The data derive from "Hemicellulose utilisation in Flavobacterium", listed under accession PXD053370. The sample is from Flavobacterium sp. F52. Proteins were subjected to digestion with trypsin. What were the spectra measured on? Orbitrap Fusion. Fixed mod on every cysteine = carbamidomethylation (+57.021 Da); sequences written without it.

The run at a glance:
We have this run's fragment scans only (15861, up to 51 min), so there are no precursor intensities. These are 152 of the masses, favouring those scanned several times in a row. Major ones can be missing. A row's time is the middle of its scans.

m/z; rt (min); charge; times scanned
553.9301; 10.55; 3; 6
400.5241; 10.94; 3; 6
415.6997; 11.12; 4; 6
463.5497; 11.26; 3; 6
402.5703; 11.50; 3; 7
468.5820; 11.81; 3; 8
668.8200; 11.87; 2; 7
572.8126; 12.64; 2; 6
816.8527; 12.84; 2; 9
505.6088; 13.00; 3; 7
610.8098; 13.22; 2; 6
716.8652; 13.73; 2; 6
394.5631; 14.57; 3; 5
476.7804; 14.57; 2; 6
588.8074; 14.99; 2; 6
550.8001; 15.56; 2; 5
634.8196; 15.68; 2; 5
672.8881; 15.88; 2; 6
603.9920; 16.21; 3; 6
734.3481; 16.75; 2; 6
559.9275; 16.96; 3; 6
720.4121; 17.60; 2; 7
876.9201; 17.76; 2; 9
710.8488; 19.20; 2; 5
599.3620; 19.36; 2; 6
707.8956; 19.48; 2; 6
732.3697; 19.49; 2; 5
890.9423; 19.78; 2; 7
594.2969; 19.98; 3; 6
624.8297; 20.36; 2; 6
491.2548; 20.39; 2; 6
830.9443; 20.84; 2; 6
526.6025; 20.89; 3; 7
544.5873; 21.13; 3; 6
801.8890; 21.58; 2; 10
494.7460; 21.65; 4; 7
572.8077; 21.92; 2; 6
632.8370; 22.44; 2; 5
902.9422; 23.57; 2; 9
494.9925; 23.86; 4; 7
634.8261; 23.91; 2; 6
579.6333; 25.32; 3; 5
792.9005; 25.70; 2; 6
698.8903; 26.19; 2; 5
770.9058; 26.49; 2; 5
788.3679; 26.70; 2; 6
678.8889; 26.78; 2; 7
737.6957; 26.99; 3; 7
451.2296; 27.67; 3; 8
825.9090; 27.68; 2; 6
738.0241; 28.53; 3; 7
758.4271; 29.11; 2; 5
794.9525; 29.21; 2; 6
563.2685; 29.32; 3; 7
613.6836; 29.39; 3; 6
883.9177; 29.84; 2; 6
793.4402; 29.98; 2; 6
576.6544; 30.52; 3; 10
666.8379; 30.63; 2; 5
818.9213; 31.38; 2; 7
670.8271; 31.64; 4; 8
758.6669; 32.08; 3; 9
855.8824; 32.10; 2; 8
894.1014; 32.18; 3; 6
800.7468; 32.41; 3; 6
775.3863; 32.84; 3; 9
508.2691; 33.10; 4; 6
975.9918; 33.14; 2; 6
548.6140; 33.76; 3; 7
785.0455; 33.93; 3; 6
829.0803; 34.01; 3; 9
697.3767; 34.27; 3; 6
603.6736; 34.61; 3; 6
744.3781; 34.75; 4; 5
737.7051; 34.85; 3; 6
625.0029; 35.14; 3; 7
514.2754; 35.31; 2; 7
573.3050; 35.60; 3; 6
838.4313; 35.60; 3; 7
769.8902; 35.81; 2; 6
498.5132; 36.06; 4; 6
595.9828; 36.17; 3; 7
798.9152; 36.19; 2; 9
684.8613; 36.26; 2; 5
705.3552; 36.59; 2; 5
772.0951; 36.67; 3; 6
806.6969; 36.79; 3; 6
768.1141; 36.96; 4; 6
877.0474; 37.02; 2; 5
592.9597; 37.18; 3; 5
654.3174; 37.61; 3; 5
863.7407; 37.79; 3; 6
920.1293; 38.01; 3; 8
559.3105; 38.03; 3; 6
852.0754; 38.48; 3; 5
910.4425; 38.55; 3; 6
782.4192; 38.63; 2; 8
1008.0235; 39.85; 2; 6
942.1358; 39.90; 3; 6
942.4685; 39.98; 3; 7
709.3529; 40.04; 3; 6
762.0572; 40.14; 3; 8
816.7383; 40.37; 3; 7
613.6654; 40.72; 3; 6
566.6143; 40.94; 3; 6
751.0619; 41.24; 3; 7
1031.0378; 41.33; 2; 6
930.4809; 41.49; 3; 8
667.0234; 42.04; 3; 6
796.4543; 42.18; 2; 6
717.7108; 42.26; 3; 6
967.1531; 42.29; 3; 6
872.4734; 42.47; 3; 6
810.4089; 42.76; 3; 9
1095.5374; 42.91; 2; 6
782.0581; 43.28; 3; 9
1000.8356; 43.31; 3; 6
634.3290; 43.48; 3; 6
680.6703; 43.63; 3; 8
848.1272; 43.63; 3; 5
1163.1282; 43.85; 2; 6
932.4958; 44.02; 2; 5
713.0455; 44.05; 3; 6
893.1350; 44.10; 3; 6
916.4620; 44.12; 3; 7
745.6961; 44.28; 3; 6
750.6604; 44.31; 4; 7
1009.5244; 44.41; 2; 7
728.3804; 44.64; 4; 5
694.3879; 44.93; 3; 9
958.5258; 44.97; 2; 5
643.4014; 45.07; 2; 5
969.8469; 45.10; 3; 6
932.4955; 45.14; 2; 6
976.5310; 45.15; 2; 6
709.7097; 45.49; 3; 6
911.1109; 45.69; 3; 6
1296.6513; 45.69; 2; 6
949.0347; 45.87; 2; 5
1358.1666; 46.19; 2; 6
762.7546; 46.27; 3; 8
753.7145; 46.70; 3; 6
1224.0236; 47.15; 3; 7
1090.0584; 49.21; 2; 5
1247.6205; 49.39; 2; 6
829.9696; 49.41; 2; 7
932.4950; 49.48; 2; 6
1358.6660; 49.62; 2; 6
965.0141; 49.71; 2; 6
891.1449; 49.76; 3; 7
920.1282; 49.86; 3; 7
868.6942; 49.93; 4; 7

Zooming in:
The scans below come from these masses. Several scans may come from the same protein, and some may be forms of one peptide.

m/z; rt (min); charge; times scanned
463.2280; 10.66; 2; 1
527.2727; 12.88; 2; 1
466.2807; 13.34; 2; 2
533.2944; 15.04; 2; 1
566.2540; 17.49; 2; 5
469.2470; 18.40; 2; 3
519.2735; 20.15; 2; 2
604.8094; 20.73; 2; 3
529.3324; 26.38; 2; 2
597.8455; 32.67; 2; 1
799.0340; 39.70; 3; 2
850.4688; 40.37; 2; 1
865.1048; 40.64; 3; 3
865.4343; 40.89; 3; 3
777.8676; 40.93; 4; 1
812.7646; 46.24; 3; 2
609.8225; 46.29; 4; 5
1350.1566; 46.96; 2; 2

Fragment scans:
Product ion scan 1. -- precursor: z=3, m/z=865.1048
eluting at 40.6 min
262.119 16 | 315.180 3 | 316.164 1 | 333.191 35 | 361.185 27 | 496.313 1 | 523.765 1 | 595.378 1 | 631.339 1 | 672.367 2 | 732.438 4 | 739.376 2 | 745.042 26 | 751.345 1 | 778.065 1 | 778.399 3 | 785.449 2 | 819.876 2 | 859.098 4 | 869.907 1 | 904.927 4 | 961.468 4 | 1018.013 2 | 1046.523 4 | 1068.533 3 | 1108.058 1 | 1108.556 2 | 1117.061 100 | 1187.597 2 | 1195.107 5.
Best match: GFGVPTLIAVHPENDPNGFGLDQAK
Posterior probability: 99%
Alternatives: none
Explained peaks: 631.339: y6; 778.399: y7; 1046.523: y10; 523.765: y10^2+; 751.345: y14^2+; 819.876: y15^2+; 904.927: y17^2+; 961.468: y18^2+; 1018.013: y19^2+; 1068.533: y20^2+; 1117.061: y21^2+; 778.065: y22^3+; 1195.107: y23^2+; 262.119: b3; 361.185: b4; 672.367: b7; 785.449: b8; 1108.058: y21-H2O^2+; 1108.556: y21-NH3^2+; 333.191: a4; 859.098: p-H2O^3+; 496.313: internal-PTLIA; 595.378: internal-PTLIAV

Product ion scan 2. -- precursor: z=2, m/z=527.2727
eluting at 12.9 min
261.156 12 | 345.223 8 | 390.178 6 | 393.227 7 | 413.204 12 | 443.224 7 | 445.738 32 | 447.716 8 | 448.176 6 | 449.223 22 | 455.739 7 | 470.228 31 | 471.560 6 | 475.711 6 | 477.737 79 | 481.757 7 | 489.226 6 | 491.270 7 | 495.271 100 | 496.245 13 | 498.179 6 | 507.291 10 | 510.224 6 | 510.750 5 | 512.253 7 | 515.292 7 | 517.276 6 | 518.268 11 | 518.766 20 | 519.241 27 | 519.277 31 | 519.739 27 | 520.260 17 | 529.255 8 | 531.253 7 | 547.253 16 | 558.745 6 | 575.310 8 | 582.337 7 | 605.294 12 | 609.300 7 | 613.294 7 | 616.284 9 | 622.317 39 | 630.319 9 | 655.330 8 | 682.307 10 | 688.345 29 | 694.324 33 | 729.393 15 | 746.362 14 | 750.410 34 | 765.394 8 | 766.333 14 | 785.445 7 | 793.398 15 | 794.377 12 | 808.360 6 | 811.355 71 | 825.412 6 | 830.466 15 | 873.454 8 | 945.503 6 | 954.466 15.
Best match: VGM(ox)KDFVNK
Posterior probability: 99%
Alternatives: none
Explained peaks: 261.156: y2; 507.291: y4; 622.317: y5; 750.410: y6; 449.223: y7^2+; 954.466: y8; 477.737: y8^2+; 547.253: b5; 694.324: b6; 793.398: b7; 605.294: y5-NH3; 445.738: y8-CH4SO^2+; 630.319: b6-CH4SO; 729.393: b7-CH4SO; 765.394: a7; 495.271: p-CH4SO^2+; 518.268: p-H2O^2+; 518.766: p-NH3^2+

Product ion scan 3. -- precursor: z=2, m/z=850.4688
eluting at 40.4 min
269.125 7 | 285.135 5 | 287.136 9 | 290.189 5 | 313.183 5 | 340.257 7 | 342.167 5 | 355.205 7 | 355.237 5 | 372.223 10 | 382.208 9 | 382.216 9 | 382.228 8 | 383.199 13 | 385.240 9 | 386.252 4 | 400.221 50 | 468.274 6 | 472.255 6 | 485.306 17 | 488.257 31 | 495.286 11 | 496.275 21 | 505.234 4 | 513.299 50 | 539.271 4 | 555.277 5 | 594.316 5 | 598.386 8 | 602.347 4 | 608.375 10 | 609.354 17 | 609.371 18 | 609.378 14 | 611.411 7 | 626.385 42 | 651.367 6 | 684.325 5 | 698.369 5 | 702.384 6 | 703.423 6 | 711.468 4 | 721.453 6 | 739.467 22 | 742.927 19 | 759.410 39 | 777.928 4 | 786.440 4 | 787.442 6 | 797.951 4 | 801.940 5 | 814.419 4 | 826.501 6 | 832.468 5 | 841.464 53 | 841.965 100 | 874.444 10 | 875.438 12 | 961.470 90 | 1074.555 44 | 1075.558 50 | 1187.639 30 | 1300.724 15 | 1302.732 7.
Best match: QSAILLLSDGTIFHGK
Posterior probability: 99%
Alternatives: none
Explained peaks: 488.257: y4; 702.384: y6; 759.410: y7; 874.444: y8; 961.470: y9; 1074.555: y10; 1187.639: y11; 594.316: y11^2+; 1300.724: y12; 742.927: y14^2+; 786.440: y15^2+; 287.136: b3; 400.221: b4; 513.299: b5; 626.385: b6; 739.467: b7; 826.501: b8; 777.928: y15-NH3^2+; 269.125: b3-H2O; 382.208: b4-H2O; 495.286: b5-H2O; 496.275: b5-NH3; 608.375: b6-H2O; 609.354: b6-NH3; 721.453: b7-H2O; 372.223: a4; 485.306: a5; 598.386: a6; 841.464: p-H2O^2+; 841.965: p-NH3^2+; 285.135: internal-FH; 340.257: internal-ILL; 385.240: internal-SAIL; 1075.558: y10 iso1

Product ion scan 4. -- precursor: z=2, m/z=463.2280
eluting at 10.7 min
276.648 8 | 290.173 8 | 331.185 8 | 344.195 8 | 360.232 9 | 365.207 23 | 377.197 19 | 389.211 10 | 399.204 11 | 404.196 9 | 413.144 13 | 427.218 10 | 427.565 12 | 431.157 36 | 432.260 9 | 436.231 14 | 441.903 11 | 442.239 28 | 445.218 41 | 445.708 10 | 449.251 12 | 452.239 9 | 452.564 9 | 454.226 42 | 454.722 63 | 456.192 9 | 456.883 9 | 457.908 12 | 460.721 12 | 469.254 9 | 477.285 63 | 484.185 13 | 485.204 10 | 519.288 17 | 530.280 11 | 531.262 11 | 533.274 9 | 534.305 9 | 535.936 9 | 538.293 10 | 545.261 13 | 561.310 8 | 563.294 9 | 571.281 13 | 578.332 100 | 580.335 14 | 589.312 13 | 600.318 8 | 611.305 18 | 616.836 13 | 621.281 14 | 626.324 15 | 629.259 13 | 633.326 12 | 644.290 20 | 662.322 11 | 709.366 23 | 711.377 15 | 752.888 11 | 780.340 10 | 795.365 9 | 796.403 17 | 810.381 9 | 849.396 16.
Best match: ESMTAMKK
Posterior probability: 98%
Alternatives: none
Explained peaks: 477.285: y4; 578.332: y5; 709.366: y6; 796.403: y7; 561.310: y5-NH3; 431.157: b4-H2O; 454.226: p-H2O^2+; 454.722: p-NH3^2+

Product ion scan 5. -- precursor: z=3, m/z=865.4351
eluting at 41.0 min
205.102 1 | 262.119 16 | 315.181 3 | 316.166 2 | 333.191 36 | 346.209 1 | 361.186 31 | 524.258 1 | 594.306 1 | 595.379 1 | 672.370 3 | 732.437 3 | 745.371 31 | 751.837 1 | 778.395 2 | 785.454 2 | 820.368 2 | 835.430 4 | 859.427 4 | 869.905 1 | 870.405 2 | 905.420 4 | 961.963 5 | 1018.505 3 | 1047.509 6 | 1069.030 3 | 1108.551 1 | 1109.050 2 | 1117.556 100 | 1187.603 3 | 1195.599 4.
Compared with scan 1, the neutral mass is about 0.99 Da heavier. Recurring here: scan 1's b3, b4, b7 and b8. Shifted by that mass, divided by the ion's charge: scan 1's y10 to 1047.509, y10^2+ to 524.258, y14^2+ to 751.837, y15^2+ to 820.368, y17^2+ to 905.420.
Best match: GFGVPTLIAVHPENDPN(deam)GFGLDQAK
Posterior probability: 95%
Alternatives: none
Explained peaks: 346.209: y3; 835.430: y8; 1047.509: y10; 524.258: y10^2+; 751.837: y14^2+; 820.368: y15^2+; 869.905: y16^2+; 905.420: y17^2+; 961.963: y18^2+; 1018.505: y19^2+; 1069.030: y20^2+; 1117.556: y21^2+; 778.395: y22^3+; 1195.599: y23^2+; 262.119: b3; 361.186: b4; 672.370: b7; 785.454: b8; 1108.551: y21-H2O^2+; 1109.050: y21-NH3^2+; 333.191: a4; 859.427: p-H2O^3+; 595.379: internal-PTLIAV; 870.405: y16^2+ iso1

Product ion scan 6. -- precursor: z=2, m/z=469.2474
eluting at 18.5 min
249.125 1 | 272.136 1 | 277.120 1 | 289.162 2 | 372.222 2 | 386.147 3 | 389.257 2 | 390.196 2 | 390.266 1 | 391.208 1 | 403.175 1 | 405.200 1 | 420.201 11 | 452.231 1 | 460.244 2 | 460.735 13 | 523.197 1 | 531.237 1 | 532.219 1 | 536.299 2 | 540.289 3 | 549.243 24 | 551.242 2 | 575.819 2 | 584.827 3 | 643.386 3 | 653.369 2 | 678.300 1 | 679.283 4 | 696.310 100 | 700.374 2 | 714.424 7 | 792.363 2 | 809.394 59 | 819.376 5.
Best match: KLFEMNR
Posterior probability: 99%
Alternatives: none
Explained peaks: 289.162: y2; 420.201: y3; 549.243: y4; 696.310: y5; 809.394: y6; 405.200: y6^2+; 389.257: b3; 272.136: y2-NH3; 403.175: y3-NH3; 531.237: y4-H2O; 532.219: y4-NH3; 678.300: y5-H2O; 679.283: y5-NH3; 792.363: y6-NH3; 372.222: b3-NH3; 460.244: p-H2O^2+; 460.735: p-NH3^2+

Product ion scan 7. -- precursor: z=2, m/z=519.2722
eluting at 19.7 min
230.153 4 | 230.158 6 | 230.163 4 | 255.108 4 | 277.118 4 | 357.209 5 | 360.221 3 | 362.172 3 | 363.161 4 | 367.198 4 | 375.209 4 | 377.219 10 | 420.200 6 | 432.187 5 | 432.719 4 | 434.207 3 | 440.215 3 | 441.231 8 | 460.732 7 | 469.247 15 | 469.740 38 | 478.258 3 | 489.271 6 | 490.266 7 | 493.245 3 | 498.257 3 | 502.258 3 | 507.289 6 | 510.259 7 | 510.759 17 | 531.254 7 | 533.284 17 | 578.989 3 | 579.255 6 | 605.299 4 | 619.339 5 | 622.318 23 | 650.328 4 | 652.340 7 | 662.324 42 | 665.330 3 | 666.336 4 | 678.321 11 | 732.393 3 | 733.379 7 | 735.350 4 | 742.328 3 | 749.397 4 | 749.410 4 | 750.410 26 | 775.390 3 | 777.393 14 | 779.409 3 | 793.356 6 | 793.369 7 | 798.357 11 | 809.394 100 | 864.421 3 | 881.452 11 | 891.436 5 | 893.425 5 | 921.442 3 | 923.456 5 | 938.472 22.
Relative to scan 2, the neutral mass is about 16.00 Da lighter. Shared peaks include scan 2's y4, y5 and y6. Shifted by that mass, divided by the ion's charge: scan 2's b5 to 531.254, b6 to 678.321, b7 to 777.393, y7^2+ to 441.231, y8 to 938.472.
Best match: VGMKDFVNK
Posterior probability: 99%
Alternatives: none
Explained peaks: 360.221: y3; 507.289: y4; 622.318: y5; 750.410: y6; 881.452: y7; 441.231: y7^2+; 938.472: y8; 469.740: y8^2+; 531.254: b5; 678.321: b6; 777.393: b7; 891.436: b8; 490.266: y4-NH3; 732.393: y6-H2O; 733.379: y6-NH3; 367.198: y6-NH3^2+; 864.421: y7-NH3; 432.719: y7-NH3^2+; 921.442: y8-NH3; 460.732: y8-H2O^2+; 650.328: a6; 749.397: a7; 510.759: p-NH3^2+; 362.172: internal-DFV; 432.187: internal-GMKD

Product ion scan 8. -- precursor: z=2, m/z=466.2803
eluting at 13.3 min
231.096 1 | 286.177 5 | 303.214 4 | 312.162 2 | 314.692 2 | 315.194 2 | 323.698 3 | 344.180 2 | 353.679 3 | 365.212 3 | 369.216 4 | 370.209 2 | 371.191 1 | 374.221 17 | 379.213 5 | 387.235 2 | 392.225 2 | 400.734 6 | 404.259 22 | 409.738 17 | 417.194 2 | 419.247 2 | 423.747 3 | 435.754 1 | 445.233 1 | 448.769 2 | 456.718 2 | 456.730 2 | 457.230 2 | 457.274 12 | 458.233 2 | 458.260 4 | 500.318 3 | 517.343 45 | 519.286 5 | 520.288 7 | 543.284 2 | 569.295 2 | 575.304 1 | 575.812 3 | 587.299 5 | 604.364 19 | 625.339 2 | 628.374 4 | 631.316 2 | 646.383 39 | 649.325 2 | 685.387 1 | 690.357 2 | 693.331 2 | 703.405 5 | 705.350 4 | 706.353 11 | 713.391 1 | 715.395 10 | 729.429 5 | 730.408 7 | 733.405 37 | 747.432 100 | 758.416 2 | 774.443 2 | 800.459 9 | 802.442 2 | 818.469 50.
Best match: LATELTKR
Posterior probability: 95%
Alternatives: none
Explained peaks: 303.214: y2; 404.259: y3; 517.343: y4; 646.383: y5; 323.698: y5^2+; 747.432: y6; 374.221: y6^2+; 818.469: y7; 409.738: y7^2+; 286.177: b3; 387.235: y3-NH3; 500.318: y4-NH3; 628.374: y5-H2O; 314.692: y5-H2O^2+; 729.429: y6-H2O; 730.408: y6-NH3; 365.212: y6-H2O^2+; 800.459: y7-H2O; 400.734: y7-H2O^2+; 457.274: p-H2O^2+; 231.096: internal-TE; 344.180: internal-TEL

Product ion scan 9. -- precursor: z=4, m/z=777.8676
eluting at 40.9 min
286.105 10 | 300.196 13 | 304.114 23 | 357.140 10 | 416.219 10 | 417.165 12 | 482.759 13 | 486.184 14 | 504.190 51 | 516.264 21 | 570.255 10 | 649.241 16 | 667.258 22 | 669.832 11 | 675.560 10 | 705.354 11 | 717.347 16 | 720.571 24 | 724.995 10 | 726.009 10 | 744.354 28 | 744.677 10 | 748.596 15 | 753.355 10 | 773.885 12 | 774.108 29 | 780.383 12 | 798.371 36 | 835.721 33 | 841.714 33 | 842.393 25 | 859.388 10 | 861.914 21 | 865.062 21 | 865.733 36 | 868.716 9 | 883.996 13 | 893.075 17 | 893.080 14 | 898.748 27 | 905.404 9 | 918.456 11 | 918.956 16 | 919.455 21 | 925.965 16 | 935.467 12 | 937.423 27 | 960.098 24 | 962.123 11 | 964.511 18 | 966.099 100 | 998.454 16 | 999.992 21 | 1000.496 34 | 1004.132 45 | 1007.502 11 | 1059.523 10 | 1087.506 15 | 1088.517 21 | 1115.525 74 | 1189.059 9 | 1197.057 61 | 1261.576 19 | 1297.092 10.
Best match: VISDTAEYGCYLFDHACKPLLTEFMK
Posterior probability: 90%
Alternatives: none
Explained peaks: 1115.525: y18^2+; 1197.057: y19^2+; 798.371: y19^3+; 1261.576: y20^2+; 1297.092: y21^2+; 865.062: y21^3+; 898.748: y22^3+; 966.099: y24^3+; 516.264: b5; 304.114: internal-SDT

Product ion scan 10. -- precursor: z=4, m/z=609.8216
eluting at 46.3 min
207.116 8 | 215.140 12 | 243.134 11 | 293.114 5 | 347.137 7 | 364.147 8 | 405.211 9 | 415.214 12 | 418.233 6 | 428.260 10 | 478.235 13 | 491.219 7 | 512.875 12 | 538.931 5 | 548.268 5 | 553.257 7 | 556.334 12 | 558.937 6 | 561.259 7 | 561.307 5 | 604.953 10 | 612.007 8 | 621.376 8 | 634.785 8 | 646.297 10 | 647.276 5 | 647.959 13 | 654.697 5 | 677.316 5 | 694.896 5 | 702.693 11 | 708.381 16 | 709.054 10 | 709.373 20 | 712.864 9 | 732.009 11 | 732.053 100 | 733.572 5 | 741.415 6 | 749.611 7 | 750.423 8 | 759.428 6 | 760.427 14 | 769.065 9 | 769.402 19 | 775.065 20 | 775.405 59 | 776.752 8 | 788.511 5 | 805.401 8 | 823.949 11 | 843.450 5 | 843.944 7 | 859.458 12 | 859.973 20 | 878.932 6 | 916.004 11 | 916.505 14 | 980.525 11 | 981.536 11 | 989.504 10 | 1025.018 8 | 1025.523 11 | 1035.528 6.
Best match: IEAYELAEELKDIMRPLFQK
Posterior probability: 90%
Alternatives: none
Explained peaks: 694.896: y11^2+; 759.428: y12^2+; 823.949: y13^2+; 859.458: y14^2+; 916.004: y15^2+; 980.525: y16^2+; 708.381: y17^3+; 732.053: y18^3+; 775.065: y19^3+; 243.134: b2; 405.211: y3-NH3; 750.423: y12-H2O^2+; 215.140: a2; 364.147: internal-EAY; 916.505: y15^2+ iso1

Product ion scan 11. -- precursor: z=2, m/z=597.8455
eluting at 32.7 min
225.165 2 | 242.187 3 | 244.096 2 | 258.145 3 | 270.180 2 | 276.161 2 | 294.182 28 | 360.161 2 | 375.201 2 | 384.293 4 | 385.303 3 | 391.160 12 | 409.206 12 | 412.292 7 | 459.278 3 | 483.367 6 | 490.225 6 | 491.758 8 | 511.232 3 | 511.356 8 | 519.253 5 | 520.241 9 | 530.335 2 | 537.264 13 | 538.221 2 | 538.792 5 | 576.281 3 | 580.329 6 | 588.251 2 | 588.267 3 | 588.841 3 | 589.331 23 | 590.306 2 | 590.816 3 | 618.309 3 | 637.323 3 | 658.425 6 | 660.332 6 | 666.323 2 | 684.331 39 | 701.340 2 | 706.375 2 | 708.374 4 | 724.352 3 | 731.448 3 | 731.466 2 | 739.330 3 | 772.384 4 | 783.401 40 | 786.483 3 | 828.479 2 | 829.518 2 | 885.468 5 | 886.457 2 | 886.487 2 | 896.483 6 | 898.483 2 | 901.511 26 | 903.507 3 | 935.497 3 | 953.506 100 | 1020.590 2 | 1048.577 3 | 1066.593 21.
Best match: KIGIVFQDFK
Posterior probability: 99%
Alternatives: none
Explained peaks: 294.182: y2; 409.206: y3; 537.264: y4; 684.331: y5; 783.401: y6; 896.483: y7; 953.506: y8; 1066.593: y9; 242.187: b2; 412.292: b4; 511.356: b5; 658.425: b6; 786.483: b7; 901.511: b8; 1048.577: b9; 519.253: y4-H2O; 520.241: y4-NH3; 666.323: y5-H2O; 935.497: y8-H2O; 384.293: a4; 483.367: a5; 588.841: p-H2O^2+; 589.331: p-NH3^2+; 270.180: internal-GIV; 375.201: internal-VFQ; 391.160: internal-FQD; 490.225: internal-VFQD

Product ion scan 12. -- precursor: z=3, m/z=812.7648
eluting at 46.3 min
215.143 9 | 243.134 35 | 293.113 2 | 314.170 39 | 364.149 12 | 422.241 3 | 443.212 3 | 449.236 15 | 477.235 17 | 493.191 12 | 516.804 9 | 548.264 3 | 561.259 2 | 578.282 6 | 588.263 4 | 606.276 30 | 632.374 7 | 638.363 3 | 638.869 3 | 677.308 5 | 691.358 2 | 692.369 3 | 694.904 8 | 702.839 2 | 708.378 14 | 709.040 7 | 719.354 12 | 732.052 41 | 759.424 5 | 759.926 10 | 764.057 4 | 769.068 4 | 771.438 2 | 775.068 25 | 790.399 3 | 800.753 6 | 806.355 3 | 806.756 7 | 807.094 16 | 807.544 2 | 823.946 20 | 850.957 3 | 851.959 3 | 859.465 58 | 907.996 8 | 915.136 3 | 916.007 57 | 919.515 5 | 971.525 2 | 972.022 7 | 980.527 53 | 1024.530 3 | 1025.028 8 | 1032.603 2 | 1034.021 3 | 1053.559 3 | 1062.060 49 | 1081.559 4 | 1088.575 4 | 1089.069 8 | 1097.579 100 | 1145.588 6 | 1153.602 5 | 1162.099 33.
Same neutral mass as scan 10, at another charge and at about the same time. Recurring here: that scan's y12^2+, y13^2+, y14^2+, y15^2+, y16^2+, y17^3+, y18^3+ and y19^3+.
Best match: IEAYELAEELKDIMRPLFQK
Posterior probability: 99%
Alternatives: none
Explained peaks: 422.241: y3; 632.374: y5; 919.515: y7; 1032.603: y8; 516.804: y8^2+; 638.363: y10^2+; 694.904: y11^2+; 759.424: y12^2+; 823.946: y13^2+; 859.465: y14^2+; 916.007: y15^2+; 980.527: y16^2+; 1062.060: y17^2+; 708.378: y17^3+; 1097.579: y18^2+; 732.052: y18^3+; 1162.099: y19^2+; 775.068: y19^3+; 243.134: b2; 314.170: b3; 477.235: b4; 606.276: b5; 719.354: b6; 790.399: b7; 702.839: b12^2+; 1081.559: b18^2+; 1145.588: b19^2+; 850.957: y14-NH3^2+; 971.525: y16-H2O^2+; 972.022: y16-NH3^2+; 1088.575: y18-H2O^2+; 1089.069: y18-NH3^2+; 588.263: b5-H2O; 449.236: a4; 578.282: a5; 806.756: p-H2O^3+; 807.094: p-NH3^3+; 293.113: internal-YE; 364.149: internal-EAY; 443.212: internal-ELAE; 493.191: internal-EAYE; 638.869: y10^2+ iso1; 759.926: y12^2+ iso1

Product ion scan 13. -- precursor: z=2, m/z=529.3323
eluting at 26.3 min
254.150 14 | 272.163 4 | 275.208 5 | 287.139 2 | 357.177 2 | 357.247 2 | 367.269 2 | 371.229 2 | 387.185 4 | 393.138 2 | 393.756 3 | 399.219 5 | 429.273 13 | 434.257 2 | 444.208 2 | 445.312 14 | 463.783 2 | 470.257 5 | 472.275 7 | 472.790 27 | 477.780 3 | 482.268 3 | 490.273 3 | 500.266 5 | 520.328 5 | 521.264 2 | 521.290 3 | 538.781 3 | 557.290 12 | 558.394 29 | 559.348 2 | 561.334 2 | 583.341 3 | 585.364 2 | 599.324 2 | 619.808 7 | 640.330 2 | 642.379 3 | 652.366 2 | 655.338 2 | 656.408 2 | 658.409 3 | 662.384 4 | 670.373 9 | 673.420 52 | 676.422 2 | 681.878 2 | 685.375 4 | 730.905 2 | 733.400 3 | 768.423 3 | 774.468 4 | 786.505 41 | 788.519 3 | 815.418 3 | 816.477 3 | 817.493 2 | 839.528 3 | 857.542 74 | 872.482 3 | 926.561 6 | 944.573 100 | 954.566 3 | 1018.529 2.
Best match: ISALDLGIKK
Posterior probability: 99%
Alternatives: none
Explained peaks: 275.208: y2; 445.312: y4; 558.394: y5; 673.420: y6; 786.505: y7; 393.756: y7^2+; 857.542: y8; 429.273: y8^2+; 944.573: y9; 472.790: y9^2+; 272.163: b3; 500.266: b5; 670.373: b7; 839.528: y8-H2O; 926.561: y9-H2O; 463.783: y9-H2O^2+; 254.150: b3-H2O; 652.366: b7-H2O; 472.275: a5; 642.379: a7; 520.328: p-H2O^2+; 387.185: internal-SALD; 399.219: internal-LDLG

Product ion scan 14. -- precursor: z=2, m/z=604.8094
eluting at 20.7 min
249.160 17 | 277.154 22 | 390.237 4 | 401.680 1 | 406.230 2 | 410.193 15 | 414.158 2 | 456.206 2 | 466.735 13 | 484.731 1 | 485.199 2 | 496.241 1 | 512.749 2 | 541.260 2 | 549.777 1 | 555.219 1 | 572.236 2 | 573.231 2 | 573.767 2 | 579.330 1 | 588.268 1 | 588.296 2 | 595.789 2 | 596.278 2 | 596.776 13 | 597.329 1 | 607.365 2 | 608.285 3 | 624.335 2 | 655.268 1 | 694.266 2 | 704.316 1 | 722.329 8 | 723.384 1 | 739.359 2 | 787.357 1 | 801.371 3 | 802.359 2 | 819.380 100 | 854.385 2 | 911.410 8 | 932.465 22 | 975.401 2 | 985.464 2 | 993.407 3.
Best match: YIIPNSDASTK
Posterior probability: 99%
Alternatives: none
Explained peaks: 406.230: y4; 608.285: y6; 722.329: y7; 819.380: y8; 410.193: y8^2+; 932.465: y9; 466.735: y9^2+; 277.154: b2; 390.237: b3; 704.316: y7-H2O; 801.371: y8-H2O; 802.359: y8-NH3; 401.680: y8-NH3^2+; 249.160: a2; 414.158: internal-PNSD; 485.199: internal-PNSDA

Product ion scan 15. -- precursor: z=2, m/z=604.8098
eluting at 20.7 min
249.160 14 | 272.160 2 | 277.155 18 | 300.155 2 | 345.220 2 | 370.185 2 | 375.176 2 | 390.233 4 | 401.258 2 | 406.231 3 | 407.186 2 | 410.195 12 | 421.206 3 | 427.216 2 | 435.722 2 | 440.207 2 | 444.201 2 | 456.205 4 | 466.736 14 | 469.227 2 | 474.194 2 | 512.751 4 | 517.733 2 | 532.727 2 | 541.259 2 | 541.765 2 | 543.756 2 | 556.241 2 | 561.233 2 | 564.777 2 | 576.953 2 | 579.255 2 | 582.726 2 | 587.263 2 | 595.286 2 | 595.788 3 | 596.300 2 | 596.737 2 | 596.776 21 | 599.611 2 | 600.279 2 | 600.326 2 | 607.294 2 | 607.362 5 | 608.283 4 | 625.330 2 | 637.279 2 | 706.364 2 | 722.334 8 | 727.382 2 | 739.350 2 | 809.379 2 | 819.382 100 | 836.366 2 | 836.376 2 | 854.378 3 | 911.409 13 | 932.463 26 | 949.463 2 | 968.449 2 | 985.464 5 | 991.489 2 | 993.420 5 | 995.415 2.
The same precursor as scan 14 and at about the same time. The peaks in common include scan 14's b3, y4, y6, y7, y8, y8^2+, y9 and y9^2+.
Best match: YIIPNSDASTK
Posterior probability: 99%
Alternatives: none
Explained peaks: 406.231: y4; 608.283: y6; 722.334: y7; 819.382: y8; 410.195: y8^2+; 932.463: y9; 466.736: y9^2+; 277.155: b2; 390.233: b3; 249.160: a2; 596.300: p-NH3^2+

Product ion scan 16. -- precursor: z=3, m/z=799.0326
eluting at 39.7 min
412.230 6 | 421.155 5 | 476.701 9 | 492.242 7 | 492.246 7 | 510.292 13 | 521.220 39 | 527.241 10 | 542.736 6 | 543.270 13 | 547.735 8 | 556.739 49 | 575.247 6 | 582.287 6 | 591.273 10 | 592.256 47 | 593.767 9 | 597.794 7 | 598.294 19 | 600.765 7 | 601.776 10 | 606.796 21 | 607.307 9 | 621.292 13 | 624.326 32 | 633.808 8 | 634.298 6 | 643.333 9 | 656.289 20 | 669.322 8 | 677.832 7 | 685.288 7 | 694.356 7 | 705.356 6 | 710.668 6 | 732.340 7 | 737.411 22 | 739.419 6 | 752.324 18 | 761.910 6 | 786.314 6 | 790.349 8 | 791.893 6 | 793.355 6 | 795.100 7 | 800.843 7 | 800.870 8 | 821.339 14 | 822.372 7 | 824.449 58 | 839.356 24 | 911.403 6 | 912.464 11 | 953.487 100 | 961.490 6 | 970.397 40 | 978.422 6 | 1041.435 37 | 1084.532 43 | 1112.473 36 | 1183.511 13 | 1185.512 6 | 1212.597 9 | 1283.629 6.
Best match: KYAEEMSMAAAQMESLNSLYK
Posterior probability: 99%
Alternatives: none
Explained peaks: 510.292: y4; 624.326: y5; 737.411: y6; 824.449: y7; 953.487: y8; 1084.532: y9; 1212.597: y10; 606.796: y10^2+; 1283.629: y11; 677.832: y12^2+; 492.246: b4; 621.292: b5; 752.324: b6; 839.356: b7; 970.397: b8; 1041.435: b9; 521.220: b9^2+; 1112.473: b10; 556.739: b10^2+; 1183.511: b11; 592.256: b11^2+; 656.289: b12^2+; 607.307: y5-NH3; 597.794: y10-H2O^2+; 598.294: y10-NH3^2+; 633.808: y11-NH3^2+; 669.322: y12-NH3^2+; 821.339: b7-H2O; 476.701: b8-H2O^2+; 547.735: b10-H2O^2+; 978.422: b18-NH3^2+; 793.355: p-NH3^3+; 421.155: internal-MSMA

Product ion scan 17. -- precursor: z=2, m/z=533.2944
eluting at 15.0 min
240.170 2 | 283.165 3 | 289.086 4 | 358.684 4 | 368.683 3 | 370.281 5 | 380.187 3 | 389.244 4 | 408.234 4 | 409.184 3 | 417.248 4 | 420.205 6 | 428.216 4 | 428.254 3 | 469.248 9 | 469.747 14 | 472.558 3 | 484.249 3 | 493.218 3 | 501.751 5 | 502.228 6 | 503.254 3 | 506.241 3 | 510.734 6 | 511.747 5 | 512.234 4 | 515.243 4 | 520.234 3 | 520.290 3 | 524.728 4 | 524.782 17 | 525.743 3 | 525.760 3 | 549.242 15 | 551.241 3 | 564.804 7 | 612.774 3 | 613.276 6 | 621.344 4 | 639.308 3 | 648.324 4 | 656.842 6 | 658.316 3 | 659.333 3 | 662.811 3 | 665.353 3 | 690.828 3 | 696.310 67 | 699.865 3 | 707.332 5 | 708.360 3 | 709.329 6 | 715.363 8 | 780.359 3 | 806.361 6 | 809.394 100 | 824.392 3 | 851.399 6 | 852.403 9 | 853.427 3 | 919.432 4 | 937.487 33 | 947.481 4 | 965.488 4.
Compared with scan 6, the neutral mass is about 128.09 Da heavier. Recurring here: that scan's y3, y4, y5 and y6. Moved by the same mass, divided by the ion's charge: that scan's y6^2+ to 469.248 (y7^2+ here).
Best match: KKLFEMNR
Posterior probability: 99%
Alternatives: none
Explained peaks: 420.205: y3; 549.242: y4; 696.310: y5; 809.394: y6; 937.487: y7; 469.248: y7^2+; 370.281: b3; 240.170: b2-NH3; 524.782: p-NH3^2+

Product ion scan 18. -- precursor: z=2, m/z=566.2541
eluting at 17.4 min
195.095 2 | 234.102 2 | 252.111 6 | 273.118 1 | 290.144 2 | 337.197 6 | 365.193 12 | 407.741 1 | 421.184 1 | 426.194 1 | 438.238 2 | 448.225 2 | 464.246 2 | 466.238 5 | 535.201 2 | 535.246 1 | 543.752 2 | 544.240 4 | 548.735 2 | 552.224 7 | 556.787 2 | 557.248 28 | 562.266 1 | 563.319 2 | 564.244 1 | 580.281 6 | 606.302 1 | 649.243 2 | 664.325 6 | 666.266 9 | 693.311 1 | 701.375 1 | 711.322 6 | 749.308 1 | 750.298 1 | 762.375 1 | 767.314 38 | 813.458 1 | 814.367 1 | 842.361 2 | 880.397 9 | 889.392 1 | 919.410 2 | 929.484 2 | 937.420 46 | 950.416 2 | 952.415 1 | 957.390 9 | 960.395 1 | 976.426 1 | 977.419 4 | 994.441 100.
Best match: HGGITNMMDR
Posterior probability: 99%
Alternatives: none
Explained peaks: 290.144: y2; 421.184: y3; 552.224: y4; 666.266: y5; 767.314: y6; 880.397: y7; 937.420: y8; 994.441: y9; 252.111: b3; 365.193: b4; 466.238: b5; 580.281: b6; 711.322: b7; 842.361: b8; 957.390: b9; 273.118: y2-NH3; 535.201: y4-NH3; 649.243: y5-NH3; 749.308: y6-H2O; 919.410: y8-H2O; 976.426: y9-H2O; 977.419: y9-NH3; 448.225: b5-H2O; 562.266: b6-H2O; 693.311: b7-H2O; 337.197: a4; 814.367: a8; 557.248: p-H2O^2+

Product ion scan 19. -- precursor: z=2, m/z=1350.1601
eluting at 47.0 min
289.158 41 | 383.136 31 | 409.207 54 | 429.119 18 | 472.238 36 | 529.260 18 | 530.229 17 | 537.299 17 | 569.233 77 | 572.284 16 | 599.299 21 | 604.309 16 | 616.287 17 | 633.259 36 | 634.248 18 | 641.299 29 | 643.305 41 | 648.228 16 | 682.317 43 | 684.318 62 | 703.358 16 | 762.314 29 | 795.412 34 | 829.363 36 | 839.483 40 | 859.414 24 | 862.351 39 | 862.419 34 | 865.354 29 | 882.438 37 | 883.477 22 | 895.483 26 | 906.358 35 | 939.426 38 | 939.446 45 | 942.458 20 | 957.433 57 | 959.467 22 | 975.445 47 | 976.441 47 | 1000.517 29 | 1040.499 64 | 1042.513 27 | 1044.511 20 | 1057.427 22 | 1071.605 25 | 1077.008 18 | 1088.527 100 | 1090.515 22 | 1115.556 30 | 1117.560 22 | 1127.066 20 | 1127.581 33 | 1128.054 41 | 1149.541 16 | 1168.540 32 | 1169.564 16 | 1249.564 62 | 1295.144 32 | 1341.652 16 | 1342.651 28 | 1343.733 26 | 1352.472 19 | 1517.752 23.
Best match: SDLMGEQTILCGLLQTGSILCFDK
Posterior probability: 99%
Alternatives: none
Explained peaks: 409.207: y3; 569.233: y4; 682.317: y5; 795.412: y6; 882.438: y7; 939.446: y8; 1040.499: y9; 1127.066: y20^2+; 633.259: b6; 862.351: b8; 975.445: b9; 1088.527: b10; 957.433: b9-H2O; 1341.652: p-NH3^2+; 472.238: internal-EQTI; 976.441: b9 iso1

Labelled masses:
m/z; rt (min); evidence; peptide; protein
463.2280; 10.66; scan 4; ESMTAMKK; ilvC
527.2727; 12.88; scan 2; VGM(ox)KDFVNK; Cell division transport system ATP-binding protein (A0ABY0LKF8)
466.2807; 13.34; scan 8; LATELTKR; rpmC
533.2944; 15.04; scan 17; KKLFEMNR; ilvC
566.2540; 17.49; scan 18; HGGITNMMDR; ilvC
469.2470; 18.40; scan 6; KLFEMNR; ilvC
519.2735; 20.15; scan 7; VGMKDFVNK; Cell division transport system ATP-binding protein (A0ABY0LKF8)
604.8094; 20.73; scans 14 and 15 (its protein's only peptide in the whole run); YIIPNSDASTK; C-terminal processing protease CtpA/Prc, contains a PDZ domain (A0AAC9D0W5) (rests on one peptide)
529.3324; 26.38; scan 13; ISALDLGIKK; carA
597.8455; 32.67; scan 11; KIGIVFQDFK; Cell division transport system ATP-binding protein (A0ABY0LKF8)
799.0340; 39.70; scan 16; KYAEEMSMAAAQMESLNSLYK; -
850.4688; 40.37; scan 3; QSAILLLSDGTIFHGK; carA
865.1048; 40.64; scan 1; GFGVPTLIAVHPENDPNGFGLDQAK; ilvC
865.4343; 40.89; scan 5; GFGVPTLIAVHPENDPN(deam)GFGLDQAK; ilvC
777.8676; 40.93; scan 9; VISDTAEYGCYLFDHACKPLLTEFMK; ilvC
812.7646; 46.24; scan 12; IEAYELAEELKDIMRPLFQK; ilvC
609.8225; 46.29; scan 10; IEAYELAEELKDIMRPLFQK; ilvC
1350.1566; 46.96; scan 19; SDLMGEQTILCGLLQTGSILCFDK; ilvC

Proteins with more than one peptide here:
- Scans 1, 4, 5, 6, 9, 10, 12, 17, 18 and 19: 8 peptides of Ketol-acid reductoisomerase (NADP(+)) (ilvC, A0AAC9D509, Flavobacterium anhuiense). These scans cover residues 168-192, 216-239, 267-276, 283-302, 404-437 and 480-487 of its 489 residues.
- Scans 2, 7 and 11: 2 peptides of Cell division transport system ATP-binding protein (SAMN02927916_1665, A0ABY0LKF8, Flavobacterium anhuiense). These scans cover residues 105-114 and 151-159 of its 249 residues.
- Scans 3 and 13: 2 peptides of Carbamoyl phosphate synthase small chain (carA, A0AAC9CZY5, Flavobacterium anhuiense). These scans cover residues 7-22 and 182-191 of its 369 residues.